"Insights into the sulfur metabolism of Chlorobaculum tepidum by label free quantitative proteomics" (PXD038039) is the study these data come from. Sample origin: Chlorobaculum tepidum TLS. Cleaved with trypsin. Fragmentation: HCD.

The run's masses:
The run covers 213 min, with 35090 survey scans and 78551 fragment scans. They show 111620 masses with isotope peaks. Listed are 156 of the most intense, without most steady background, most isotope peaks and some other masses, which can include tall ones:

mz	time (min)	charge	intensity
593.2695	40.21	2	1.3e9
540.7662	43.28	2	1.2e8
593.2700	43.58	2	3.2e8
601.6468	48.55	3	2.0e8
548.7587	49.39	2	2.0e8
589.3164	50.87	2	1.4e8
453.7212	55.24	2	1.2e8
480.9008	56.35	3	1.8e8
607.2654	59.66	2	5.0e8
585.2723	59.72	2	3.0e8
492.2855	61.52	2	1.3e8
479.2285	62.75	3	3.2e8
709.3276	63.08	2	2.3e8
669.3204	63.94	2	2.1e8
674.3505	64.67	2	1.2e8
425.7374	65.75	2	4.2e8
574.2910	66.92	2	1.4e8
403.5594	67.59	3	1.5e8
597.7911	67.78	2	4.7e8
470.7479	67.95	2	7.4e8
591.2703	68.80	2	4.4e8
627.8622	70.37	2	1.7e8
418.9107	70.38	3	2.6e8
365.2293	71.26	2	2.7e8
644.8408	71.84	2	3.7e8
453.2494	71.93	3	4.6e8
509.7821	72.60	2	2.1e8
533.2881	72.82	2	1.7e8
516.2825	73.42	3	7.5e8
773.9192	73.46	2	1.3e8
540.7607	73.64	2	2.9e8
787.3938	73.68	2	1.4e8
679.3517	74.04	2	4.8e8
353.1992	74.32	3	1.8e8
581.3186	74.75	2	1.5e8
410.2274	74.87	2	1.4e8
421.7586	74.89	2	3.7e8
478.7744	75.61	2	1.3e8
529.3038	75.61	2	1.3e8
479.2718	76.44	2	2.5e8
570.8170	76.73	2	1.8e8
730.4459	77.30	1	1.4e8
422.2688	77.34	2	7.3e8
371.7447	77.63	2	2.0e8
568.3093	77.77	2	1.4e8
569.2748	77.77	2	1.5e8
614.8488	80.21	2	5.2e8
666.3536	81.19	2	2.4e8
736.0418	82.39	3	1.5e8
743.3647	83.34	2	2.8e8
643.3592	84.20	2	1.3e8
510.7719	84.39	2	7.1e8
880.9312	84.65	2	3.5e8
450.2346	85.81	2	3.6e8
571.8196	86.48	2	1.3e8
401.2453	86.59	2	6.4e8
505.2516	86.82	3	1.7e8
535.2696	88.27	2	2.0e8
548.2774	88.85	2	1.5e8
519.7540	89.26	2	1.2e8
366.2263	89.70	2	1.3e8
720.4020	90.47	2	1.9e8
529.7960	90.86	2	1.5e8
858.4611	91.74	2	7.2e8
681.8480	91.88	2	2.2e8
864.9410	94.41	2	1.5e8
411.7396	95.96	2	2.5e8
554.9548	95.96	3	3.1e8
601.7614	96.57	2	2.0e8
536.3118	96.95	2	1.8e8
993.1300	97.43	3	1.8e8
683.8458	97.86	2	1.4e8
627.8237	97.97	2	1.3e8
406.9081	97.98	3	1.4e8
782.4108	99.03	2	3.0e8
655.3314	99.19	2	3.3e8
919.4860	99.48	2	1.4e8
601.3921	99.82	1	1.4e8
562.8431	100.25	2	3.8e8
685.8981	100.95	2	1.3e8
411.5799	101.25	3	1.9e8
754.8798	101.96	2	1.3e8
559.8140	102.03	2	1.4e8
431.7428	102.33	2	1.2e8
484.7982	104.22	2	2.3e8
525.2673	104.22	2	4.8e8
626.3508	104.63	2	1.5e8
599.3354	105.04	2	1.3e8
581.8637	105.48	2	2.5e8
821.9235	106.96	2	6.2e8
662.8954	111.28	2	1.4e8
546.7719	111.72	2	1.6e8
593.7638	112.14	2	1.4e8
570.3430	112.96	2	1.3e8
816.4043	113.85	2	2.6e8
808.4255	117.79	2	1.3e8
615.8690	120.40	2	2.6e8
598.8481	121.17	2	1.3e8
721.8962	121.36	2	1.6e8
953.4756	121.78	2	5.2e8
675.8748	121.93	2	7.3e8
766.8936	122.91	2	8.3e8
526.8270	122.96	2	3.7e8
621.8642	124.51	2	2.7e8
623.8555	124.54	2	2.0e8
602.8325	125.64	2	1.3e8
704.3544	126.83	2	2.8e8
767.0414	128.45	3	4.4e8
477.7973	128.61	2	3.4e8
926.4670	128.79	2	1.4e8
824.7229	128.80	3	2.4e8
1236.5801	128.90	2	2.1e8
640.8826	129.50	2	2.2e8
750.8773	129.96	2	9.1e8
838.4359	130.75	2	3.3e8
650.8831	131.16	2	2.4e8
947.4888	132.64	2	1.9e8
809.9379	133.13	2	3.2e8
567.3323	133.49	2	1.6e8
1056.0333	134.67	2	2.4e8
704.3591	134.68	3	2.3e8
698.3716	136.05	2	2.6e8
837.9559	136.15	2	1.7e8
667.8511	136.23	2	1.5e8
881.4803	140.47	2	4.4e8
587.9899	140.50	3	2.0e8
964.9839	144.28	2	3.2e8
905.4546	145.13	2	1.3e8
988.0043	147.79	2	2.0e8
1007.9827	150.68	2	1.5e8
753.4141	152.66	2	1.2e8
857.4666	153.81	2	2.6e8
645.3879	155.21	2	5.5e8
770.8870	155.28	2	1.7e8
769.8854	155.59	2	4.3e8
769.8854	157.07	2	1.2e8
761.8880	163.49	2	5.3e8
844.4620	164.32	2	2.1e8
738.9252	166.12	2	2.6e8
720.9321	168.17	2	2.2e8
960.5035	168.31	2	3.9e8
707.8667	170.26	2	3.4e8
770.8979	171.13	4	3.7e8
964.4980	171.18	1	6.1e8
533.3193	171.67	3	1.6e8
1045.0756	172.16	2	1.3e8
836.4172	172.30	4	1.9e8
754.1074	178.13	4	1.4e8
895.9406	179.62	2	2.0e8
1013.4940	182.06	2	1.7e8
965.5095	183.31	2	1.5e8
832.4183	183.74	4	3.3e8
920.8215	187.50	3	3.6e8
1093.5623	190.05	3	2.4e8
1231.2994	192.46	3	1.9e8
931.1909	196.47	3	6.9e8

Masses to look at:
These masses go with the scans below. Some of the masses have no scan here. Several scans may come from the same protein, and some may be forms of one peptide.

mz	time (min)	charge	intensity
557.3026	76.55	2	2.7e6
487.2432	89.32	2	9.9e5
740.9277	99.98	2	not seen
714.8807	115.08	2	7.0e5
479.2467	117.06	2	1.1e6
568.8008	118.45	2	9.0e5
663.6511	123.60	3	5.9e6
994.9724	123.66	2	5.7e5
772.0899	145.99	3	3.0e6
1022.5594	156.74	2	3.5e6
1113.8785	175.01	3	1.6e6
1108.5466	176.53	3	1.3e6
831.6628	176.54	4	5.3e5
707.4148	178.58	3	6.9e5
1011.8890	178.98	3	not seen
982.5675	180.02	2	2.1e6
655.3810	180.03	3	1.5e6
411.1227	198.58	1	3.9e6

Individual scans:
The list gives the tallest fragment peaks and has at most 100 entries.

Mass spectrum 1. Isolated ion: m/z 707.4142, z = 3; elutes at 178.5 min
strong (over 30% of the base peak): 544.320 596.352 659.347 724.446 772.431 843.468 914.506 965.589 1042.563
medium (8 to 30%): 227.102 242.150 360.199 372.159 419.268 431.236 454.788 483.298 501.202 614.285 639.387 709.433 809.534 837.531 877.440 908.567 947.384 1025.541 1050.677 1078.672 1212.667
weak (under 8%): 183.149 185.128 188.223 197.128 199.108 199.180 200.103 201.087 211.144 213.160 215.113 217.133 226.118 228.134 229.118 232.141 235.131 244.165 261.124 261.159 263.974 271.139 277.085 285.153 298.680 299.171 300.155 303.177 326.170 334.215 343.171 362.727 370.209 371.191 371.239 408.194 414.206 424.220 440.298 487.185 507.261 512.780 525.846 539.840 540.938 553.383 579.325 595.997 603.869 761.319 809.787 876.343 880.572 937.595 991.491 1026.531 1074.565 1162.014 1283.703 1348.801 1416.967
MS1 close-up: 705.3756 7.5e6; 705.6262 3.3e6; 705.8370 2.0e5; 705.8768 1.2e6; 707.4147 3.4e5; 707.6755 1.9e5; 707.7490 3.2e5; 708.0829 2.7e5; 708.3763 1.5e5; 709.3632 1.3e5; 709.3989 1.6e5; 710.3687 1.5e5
Best match: RALVIGGGIAGIQAALDIAGAGR
Probability: 0.99
Other candidates: none
Annotated peaks: y2 (232.141); y3 (303.177); y4 (360.199); y5 (431.236); y6 (544.320); y7 (659.347); y8 (772.431); y9 (843.468); y10 (914.506); y11 (1042.563); y13 (1212.667); y14 (1283.703); b4 (440.298); b5 (553.383); b7²⁺ (334.215); b8 (724.446); b8²⁺ (362.727); b9 (837.531); b9²⁺ (419.268); b10 (908.567); b10²⁺ (454.788); b11 (965.589); b11²⁺ (483.298); b12 (1078.672); b12²⁺ (539.840); b13²⁺ (603.869); b14²⁺ (639.387); b15 (1348.801); y2-NH3 (215.113); y4-NH3 (343.171); y5-NH3 (414.206); y11-NH3 (1025.541); y11-H2O²⁺ (512.780); a9 (809.534); a10 (880.572); a11 (937.595); a12 (1050.677); int AL (185.128); int QA (200.103); int LV (213.160); int IGG (228.134); int LD (229.118); int IQ (242.150); int QAA (271.139); int GIQ (299.171); int ALD (300.155); int AGIQ (370.209); int AALD (371.191)

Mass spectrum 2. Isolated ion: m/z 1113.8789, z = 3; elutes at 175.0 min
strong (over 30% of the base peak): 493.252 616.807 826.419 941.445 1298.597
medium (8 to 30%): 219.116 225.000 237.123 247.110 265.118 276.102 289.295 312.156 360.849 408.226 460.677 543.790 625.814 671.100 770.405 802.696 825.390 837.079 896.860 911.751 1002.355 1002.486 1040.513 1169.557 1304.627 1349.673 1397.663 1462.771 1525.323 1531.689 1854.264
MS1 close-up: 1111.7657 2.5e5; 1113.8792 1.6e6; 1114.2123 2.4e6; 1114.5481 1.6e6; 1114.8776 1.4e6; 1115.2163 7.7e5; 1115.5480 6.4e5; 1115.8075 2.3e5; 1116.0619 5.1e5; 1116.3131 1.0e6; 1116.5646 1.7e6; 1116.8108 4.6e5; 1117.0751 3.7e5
Best match: M[Oxidation]VEAIQHPNITVLTYSEVEEVDGYIGNFR
Probability: 0.90
Other candidates: none
Annotated peaks: y4 (493.252); y7 (826.419); y8 (941.445); y9 (1040.513); y10 (1169.557); y11 (1298.597); y12 (1397.663); b2 (247.110); b7 (825.390); b11²⁺ (625.814); b12 (1349.673); b13 (1462.771); b3-CH4SO (312.156); b11-H2O²⁺ (616.807); a2 (219.116); int TY-CO (237.123); int TY (265.118)

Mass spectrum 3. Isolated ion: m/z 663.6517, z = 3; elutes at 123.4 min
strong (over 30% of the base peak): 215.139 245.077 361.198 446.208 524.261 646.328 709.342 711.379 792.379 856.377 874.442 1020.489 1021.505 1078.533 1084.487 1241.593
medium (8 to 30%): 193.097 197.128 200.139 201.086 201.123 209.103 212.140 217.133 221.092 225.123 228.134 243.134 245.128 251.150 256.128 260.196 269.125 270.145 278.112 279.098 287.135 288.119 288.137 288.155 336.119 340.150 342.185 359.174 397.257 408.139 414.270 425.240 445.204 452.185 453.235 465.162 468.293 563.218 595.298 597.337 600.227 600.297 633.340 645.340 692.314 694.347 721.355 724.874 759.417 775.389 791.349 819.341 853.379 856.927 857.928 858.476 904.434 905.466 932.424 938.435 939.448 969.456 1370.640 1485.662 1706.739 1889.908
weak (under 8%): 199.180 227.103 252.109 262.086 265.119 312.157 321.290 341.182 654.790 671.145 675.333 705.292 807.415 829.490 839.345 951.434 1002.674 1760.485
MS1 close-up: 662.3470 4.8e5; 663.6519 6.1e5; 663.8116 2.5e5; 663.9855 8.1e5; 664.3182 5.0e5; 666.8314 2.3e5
Best match: IGIGYDEYGFYNEAHLK
Probability: 0.99
Other candidates: none
Annotated peaks: y2 (260.196); y3 (397.257); y4 (468.293); y5 (597.337); y6 (711.379); y7 (874.442); y8 (1021.505); y9 (1078.533); y10 (1241.593); y11 (1370.640); y12 (1485.662); y14²⁺ (853.379); y16²⁺ (938.435); y6-NH3 (694.347); b15-H2O²⁺ (856.377); int GIG (228.134); int GYD (336.119); int YDE (408.139); int GYDE (465.162)

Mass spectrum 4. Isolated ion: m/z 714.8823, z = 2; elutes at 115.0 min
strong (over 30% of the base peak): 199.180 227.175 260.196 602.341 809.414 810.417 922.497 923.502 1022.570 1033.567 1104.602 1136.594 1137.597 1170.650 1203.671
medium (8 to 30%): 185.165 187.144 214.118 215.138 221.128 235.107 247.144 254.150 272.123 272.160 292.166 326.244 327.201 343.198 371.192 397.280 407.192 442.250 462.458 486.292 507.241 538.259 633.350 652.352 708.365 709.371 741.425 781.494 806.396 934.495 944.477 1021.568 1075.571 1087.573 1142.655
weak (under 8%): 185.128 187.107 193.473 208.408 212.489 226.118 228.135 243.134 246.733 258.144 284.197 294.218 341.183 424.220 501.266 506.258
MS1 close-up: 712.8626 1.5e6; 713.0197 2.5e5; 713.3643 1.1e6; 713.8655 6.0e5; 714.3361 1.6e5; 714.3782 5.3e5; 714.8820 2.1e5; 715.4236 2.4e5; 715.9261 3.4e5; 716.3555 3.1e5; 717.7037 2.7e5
Best match: YKDVITGLSFER isolated at M+1
Probability: 0.99
Other candidates: none
Annotated peaks: y4 (538.259); y6 (708.365); y7 (809.414); y8 (922.497); y9 (1021.568); y10 (1136.594); b2 (292.166); b3 (407.192); b4 (506.258); y6 M+1 (709.371); y7 M+1 (810.417); y8 M+1 (923.502); y9 M+1 (1022.570); y10 M+1 (1137.597)

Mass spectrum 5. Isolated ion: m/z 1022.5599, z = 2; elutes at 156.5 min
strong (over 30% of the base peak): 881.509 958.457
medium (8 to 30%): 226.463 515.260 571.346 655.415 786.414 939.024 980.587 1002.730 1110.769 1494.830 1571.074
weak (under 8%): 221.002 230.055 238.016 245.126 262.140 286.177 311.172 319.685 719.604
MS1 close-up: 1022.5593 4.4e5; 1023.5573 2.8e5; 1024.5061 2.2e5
Best match: TAIYTPFAQAVPNVPVIDK
Probability: 0.90
Other candidates: none
Annotated peaks: y2 (262.140); y5 (571.346); y8 (881.509); y9 (980.587); y14 (1494.830); b3 (286.177); int VPN (311.172); int PFAQA (515.260)

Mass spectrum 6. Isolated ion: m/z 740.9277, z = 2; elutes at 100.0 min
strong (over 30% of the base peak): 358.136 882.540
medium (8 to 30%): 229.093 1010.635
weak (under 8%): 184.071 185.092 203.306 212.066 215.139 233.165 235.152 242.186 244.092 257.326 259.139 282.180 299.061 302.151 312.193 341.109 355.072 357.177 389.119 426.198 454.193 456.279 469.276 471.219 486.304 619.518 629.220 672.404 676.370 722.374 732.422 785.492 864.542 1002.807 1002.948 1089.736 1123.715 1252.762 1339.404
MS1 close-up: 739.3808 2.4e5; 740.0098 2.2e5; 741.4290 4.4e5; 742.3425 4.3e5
Best match: NNELKPISVPITR
Probability: 0.99
Other candidates: none
Annotated peaks: y4 (486.304); y6 (672.404); y7 (785.492); y8 (882.540); y9 (1010.635); y10 (1123.715); y11 (1252.762); b2 (229.093); b3 (358.136); b4 (471.219); y2-NH3 (259.139); y4-NH3 (469.276); b2-NH3 (212.066); b3-NH3 (341.109); b4-NH3 (454.193); int IT (215.139); int LK (242.186); int NE (244.092); int PIT (312.193); int NEL (357.177)

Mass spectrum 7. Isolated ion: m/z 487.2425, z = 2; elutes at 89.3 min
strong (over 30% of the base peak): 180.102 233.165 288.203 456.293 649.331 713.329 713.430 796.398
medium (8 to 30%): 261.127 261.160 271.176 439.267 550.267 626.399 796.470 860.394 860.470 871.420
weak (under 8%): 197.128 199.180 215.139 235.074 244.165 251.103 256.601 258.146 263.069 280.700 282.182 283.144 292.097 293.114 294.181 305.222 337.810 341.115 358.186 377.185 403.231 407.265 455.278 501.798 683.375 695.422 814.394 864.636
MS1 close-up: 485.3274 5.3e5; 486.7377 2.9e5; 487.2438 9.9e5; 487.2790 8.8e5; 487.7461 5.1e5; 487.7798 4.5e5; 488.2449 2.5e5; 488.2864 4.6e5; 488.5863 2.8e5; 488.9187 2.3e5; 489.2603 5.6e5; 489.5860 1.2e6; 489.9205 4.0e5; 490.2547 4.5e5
Best match: IFYM[Oxidation]DIR
Probability: 0.99
Other candidates: none
Annotated peaks: y2 (288.203); y3 (403.231); y4 (550.267); y5 (713.329); y6 (860.394); b2 (261.160); y2-NH3 (271.176); y5-CH4SO (649.331); y6-CH4SO (796.398); a2 (233.165)
Likely interfering peptide: IM[Oxidation]SGIPALR (2+), giving b2 (261.127); y4 (456.293); y6 (626.399); y7 (713.430); y8 (860.470)

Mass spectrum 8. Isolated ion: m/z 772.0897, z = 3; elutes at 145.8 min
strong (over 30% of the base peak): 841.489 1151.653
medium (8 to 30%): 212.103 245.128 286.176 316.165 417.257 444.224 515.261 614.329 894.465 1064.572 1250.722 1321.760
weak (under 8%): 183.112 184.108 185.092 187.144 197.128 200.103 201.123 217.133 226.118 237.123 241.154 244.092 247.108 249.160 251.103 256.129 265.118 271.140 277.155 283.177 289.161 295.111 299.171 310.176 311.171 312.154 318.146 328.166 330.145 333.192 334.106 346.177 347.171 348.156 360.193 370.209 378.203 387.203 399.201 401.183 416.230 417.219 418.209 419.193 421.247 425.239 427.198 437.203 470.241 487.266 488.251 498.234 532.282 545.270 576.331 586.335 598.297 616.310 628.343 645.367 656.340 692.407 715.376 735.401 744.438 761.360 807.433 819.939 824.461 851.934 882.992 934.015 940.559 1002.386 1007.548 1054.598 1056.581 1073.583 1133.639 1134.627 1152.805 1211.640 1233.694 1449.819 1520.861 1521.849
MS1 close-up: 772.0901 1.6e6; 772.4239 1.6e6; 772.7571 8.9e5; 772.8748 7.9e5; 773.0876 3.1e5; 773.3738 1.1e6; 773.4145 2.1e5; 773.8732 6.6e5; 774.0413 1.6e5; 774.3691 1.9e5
Against scan 5, the neutral mass is about 270.14 Da heavier. Shared peaks include that scan's b3. Shifted by that mass: that scan's y2 to 532.282 (y4 here), y5 to 841.489 (y7 here), y8 to 1151.653 (y10 here), y9 to 1250.722 (y11 here).
Best match: TAIYTPFAQAVPNVPVIDKNR
Probability: 0.99
Other candidates: none
Annotated peaks: y2 (289.161); y3 (417.257); y4 (532.282); y5 (645.367); y6 (744.438); y7 (841.489); y7²⁺ (421.247); y8 (940.559); y9 (1054.598); y10 (1151.653); y10²⁺ (576.331); y11 (1250.722); y12 (1321.760); y13 (1449.819); y14 (1520.861); y16²⁺ (882.992); b3 (286.176); y4-NH3 (515.261); y5-NH3 (628.343); y7-NH3 (824.461); y10-H2O (1133.639); y10-NH3 (1134.627); y11-NH3 (1233.694); int PN-CO (184.108); int VP (197.128); int AQ (200.103); int PN (212.103); int PF-CO (217.133); int YT-CO (237.123); int PF (245.128); int YT-H2O (247.108); int IY-CO (249.160); int YT (265.118); int AQA (271.140); int IY (277.155); int QAV (299.171); int VPN (311.171); int PFA (316.165); int TPF-H2O (328.166); int TPF (346.177); int FAQ (347.171); int IYT-H2O (360.193); int AQAV (370.209); int IYT (378.203); int FAQA (418.209); int PVID (425.239); int PFAQ (444.224); int PFAQAV (614.329)
Likely interfering peptide: ADM[Oxidation]FGLSDLYQLR (2+), giving b3 (334.106); y5 (692.407); y6 (807.433); y7 (894.465); y8 (1007.548); y9 (1064.572); y10 (1211.640)

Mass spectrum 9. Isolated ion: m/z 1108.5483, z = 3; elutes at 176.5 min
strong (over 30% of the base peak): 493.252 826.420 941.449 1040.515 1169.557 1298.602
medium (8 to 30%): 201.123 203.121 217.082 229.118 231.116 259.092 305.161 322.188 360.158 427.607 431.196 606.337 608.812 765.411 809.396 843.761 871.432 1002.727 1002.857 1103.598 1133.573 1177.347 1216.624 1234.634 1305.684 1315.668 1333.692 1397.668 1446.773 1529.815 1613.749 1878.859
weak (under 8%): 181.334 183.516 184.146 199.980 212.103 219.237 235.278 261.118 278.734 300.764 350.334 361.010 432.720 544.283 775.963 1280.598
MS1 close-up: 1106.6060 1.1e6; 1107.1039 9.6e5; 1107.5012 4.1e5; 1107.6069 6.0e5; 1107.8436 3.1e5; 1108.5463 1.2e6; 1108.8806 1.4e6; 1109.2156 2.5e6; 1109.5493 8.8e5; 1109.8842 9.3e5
Compared with scan 2, the neutral mass is about 15.99 Da lighter. Recurring here: that scan's y4, y7, y8, y9, y10, y11 and y12. Moved by the same mass: that scan's b2 to 231.116, b7 to 809.396, b12 to 1333.692, b13 to 1446.773.
Best match: MVEAIQHPNITVLTYSEVEEVDGYIGNFR
Probability: 0.99
Other candidates: none
Annotated peaks: y2 (322.188); y4 (493.252); y5 (606.337); y7 (826.420); y8 (941.449); y9 (1040.515); y10 (1169.557); y11 (1298.602); y12 (1397.668); y14 (1613.749); b2 (231.116); b3 (360.158); b4 (431.196); b5 (544.283); b7 (809.396); b10 (1133.573); b11 (1234.634); b12 (1333.692); b13 (1446.773); y2-NH3 (305.161); y11-H2O (1280.598); b11-H2O (1216.624); b11-H2O²⁺ (608.812); b12-H2O (1315.668); b14-H2O (1529.815); b14-H2O²⁺ (765.411); a2 (203.121); int TV (201.123); int PN (212.103); int SE (217.082); int VE (229.118); int EE (259.092)

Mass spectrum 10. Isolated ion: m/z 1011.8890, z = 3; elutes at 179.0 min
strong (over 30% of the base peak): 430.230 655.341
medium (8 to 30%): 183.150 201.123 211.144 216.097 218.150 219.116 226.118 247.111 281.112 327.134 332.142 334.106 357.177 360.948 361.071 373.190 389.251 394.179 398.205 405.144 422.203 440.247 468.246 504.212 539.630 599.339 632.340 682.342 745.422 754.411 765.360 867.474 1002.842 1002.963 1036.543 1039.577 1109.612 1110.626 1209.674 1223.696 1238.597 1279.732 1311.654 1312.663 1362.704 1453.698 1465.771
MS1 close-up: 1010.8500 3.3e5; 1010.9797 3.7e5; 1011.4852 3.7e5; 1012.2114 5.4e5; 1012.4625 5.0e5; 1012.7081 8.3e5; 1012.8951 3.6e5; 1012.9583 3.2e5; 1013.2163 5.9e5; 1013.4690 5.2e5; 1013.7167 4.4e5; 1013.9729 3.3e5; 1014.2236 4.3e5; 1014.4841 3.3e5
Best match: GVDTLLGKPVEVAADM[Oxidation]VVLATAIVPQPDAK
Probability: 0.90
Other candidates: none
Annotated peaks: y2 (218.150); y4 (430.230); y6 (655.341); y7 (754.411); y10 (1039.577); y11 (1110.626); y12 (1223.696); b6 (599.339); b11 (1109.612); b13 (1279.732); b15 (1465.771); y2-NH3 (201.123); b5-H2O (468.246); int M[Oxidation]V-CO (219.116); int PQ (226.118); int M[Oxidation]V (247.111); int ADM[Oxidation] (334.106); int VAAD (357.177); int AADM[Oxidation] (405.144)

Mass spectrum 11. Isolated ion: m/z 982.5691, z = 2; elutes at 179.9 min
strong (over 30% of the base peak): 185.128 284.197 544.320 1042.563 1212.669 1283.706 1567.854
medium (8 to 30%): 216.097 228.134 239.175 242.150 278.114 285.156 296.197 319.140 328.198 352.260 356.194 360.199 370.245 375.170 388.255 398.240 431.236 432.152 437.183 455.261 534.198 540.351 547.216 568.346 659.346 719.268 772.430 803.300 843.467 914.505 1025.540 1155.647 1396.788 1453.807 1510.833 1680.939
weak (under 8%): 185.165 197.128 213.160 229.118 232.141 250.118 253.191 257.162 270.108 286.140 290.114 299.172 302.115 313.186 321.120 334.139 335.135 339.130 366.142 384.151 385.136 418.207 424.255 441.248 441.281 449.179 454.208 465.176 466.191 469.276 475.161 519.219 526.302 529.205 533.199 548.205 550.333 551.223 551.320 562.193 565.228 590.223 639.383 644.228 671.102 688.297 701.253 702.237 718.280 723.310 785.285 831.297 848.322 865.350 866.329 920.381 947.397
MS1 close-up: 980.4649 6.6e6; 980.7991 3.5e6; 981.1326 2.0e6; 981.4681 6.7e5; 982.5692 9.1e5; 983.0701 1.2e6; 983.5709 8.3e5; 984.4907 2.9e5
Against scan 1, the neutral mass is about 156.10 Da lighter. Recurring here: scan 1's y6, y7, y8, y9, y10, y11, y13 and y14. Shifted by that mass: that scan's b4 to 284.197 (b3 here), b8 to 568.346 (b7 here).
Best match: ALVIGGGIAGIQAALDIAGAGR
Probability: 0.99
Other candidates: none
Annotated peaks: y2 (232.141); y4 (360.199); y5 (431.236); y6 (544.320); y7 (659.346); y8 (772.430); y9 (843.467); y10 (914.505); y11 (1042.563); y12 (1155.647); y13 (1212.669); y14 (1283.706); y15 (1396.788); y16 (1453.807); y17 (1510.833); y18 (1567.854); y19 (1680.939); b2 (185.128); b3 (284.197); b7 (568.346); y11-NH3 (1025.540); b7-H2O (550.333); a7 (540.351); int LV-CO (185.165); int LV (213.160); int IGG (228.134); int LD (229.118); int IQ (242.150); int IGGG (285.156); int GIQ (299.172); int IQA (313.186)

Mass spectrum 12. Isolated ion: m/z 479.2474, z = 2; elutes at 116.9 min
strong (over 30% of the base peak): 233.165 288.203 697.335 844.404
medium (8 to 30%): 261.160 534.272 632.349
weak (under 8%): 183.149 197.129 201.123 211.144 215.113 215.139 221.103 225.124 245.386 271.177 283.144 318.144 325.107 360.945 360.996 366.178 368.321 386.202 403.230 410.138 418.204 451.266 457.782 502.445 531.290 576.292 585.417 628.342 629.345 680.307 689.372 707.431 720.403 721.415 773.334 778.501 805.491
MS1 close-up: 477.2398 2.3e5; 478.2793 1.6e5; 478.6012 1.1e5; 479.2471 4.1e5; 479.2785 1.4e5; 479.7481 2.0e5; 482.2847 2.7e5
Against scan 7, this peptide measures about 15.99 Da lighter. The peaks in common include that scan's b2, y2 and y3. Moved by the same mass: that scan's y4 to 534.272, y5 to 697.335, y6 to 844.404.
Best match: IFYMDIR
Probability: 0.99
Other candidates: none
Annotated peaks: y2 (288.203); y3 (403.230); y4 (534.272); y5 (697.335); y6 (844.404); b2 (261.160); y2-NH3 (271.177); y3-NH3 (386.202); y5-NH3 (680.307); a2 (233.165); int YMD (410.138)

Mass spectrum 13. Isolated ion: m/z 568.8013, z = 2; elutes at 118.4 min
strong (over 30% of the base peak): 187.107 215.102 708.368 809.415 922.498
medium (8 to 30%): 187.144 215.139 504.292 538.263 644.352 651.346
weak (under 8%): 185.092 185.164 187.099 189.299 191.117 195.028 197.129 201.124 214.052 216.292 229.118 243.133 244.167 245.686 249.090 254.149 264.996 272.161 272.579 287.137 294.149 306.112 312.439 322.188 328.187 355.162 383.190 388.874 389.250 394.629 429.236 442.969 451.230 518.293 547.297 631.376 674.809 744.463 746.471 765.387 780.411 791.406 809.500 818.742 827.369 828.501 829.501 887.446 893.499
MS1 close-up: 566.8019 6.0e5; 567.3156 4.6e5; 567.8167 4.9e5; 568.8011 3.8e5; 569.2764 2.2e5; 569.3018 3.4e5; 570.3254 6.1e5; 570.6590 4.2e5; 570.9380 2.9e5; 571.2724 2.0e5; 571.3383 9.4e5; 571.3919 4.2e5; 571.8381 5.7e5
Best match: DVITGLSFER
Probability: 0.99
Other candidates: none
Annotated peaks: y3 (451.230); y4 (538.263); y5 (651.346); y6 (708.368); y7 (809.415); y8 (922.498); b2 (215.102); b3 (328.187); b4 (429.236); y2-NH3 (287.137); y7-H2O (791.406); a2 (187.107); int IT-CO (187.144); int IT-H2O (197.129); int LS (201.124); int IT (215.139); int ITG-H2O (254.149); int ITG (272.161)
Likely interfering peptide: LEM[Oxidation]LLETLR (2+), giving b2 (243.133); y3 (389.250); y4 (518.293); y5 (631.376); y6 (744.463)

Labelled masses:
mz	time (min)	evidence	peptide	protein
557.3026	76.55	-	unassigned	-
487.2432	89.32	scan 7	IFYM[Oxidation]DIR	hdrA-2
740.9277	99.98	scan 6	NNELKPISVPITR	hdrA-2
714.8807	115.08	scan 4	YKDVITGLSFER isolated at M+1	hdrA-2
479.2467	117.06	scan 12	IFYMDIR	hdrA-2
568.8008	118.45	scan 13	DVITGLSFER	hdrA-2
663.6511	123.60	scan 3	IGIGYDEYGFYNEAHLK	hdrA-2
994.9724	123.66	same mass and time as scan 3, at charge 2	IGIGYDEYGFYNEAHLK	hdrA-2
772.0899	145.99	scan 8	TAIYTPFAQAVPNVPVIDKNR	hdrA-2
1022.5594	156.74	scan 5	TAIYTPFAQAVPNVPVIDK	hdrA-2
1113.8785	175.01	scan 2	M[Oxidation]VEAIQHPNITVLTYSEVEEVDGYIGNFR	hdrA-2
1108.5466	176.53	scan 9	MVEAIQHPNITVLTYSEVEEVDGYIGNFR	hdrA-2
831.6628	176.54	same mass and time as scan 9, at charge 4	MVEAIQHPNITVLTYSEVEEVDGYIGNFR	hdrA-2
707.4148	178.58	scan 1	RALVIGGGIAGIQAALDIAGAGR	hdrA-2
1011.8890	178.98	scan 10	GVDTLLGKPVEVAADM[Oxidation]VVLATAIVPQPDAK	hdrA-2
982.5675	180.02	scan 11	ALVIGGGIAGIQAALDIAGAGR	hdrA-2
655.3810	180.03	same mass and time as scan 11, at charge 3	ALVIGGGIAGIQAALDIAGAGR	hdrA-2
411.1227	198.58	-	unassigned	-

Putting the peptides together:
- Scans 1, 2, 3, 4, 5, 6, 7, 8, 9, 10, 11, 12 and 13: 11 peptides of Heterodisulfide reductase, subunit A (hdrA-2, Q8KD11). These scans cover residues 140-175, 211-239, 281-301, 361-372, 440-446, 486-515 and 521-537 of its 668 residues.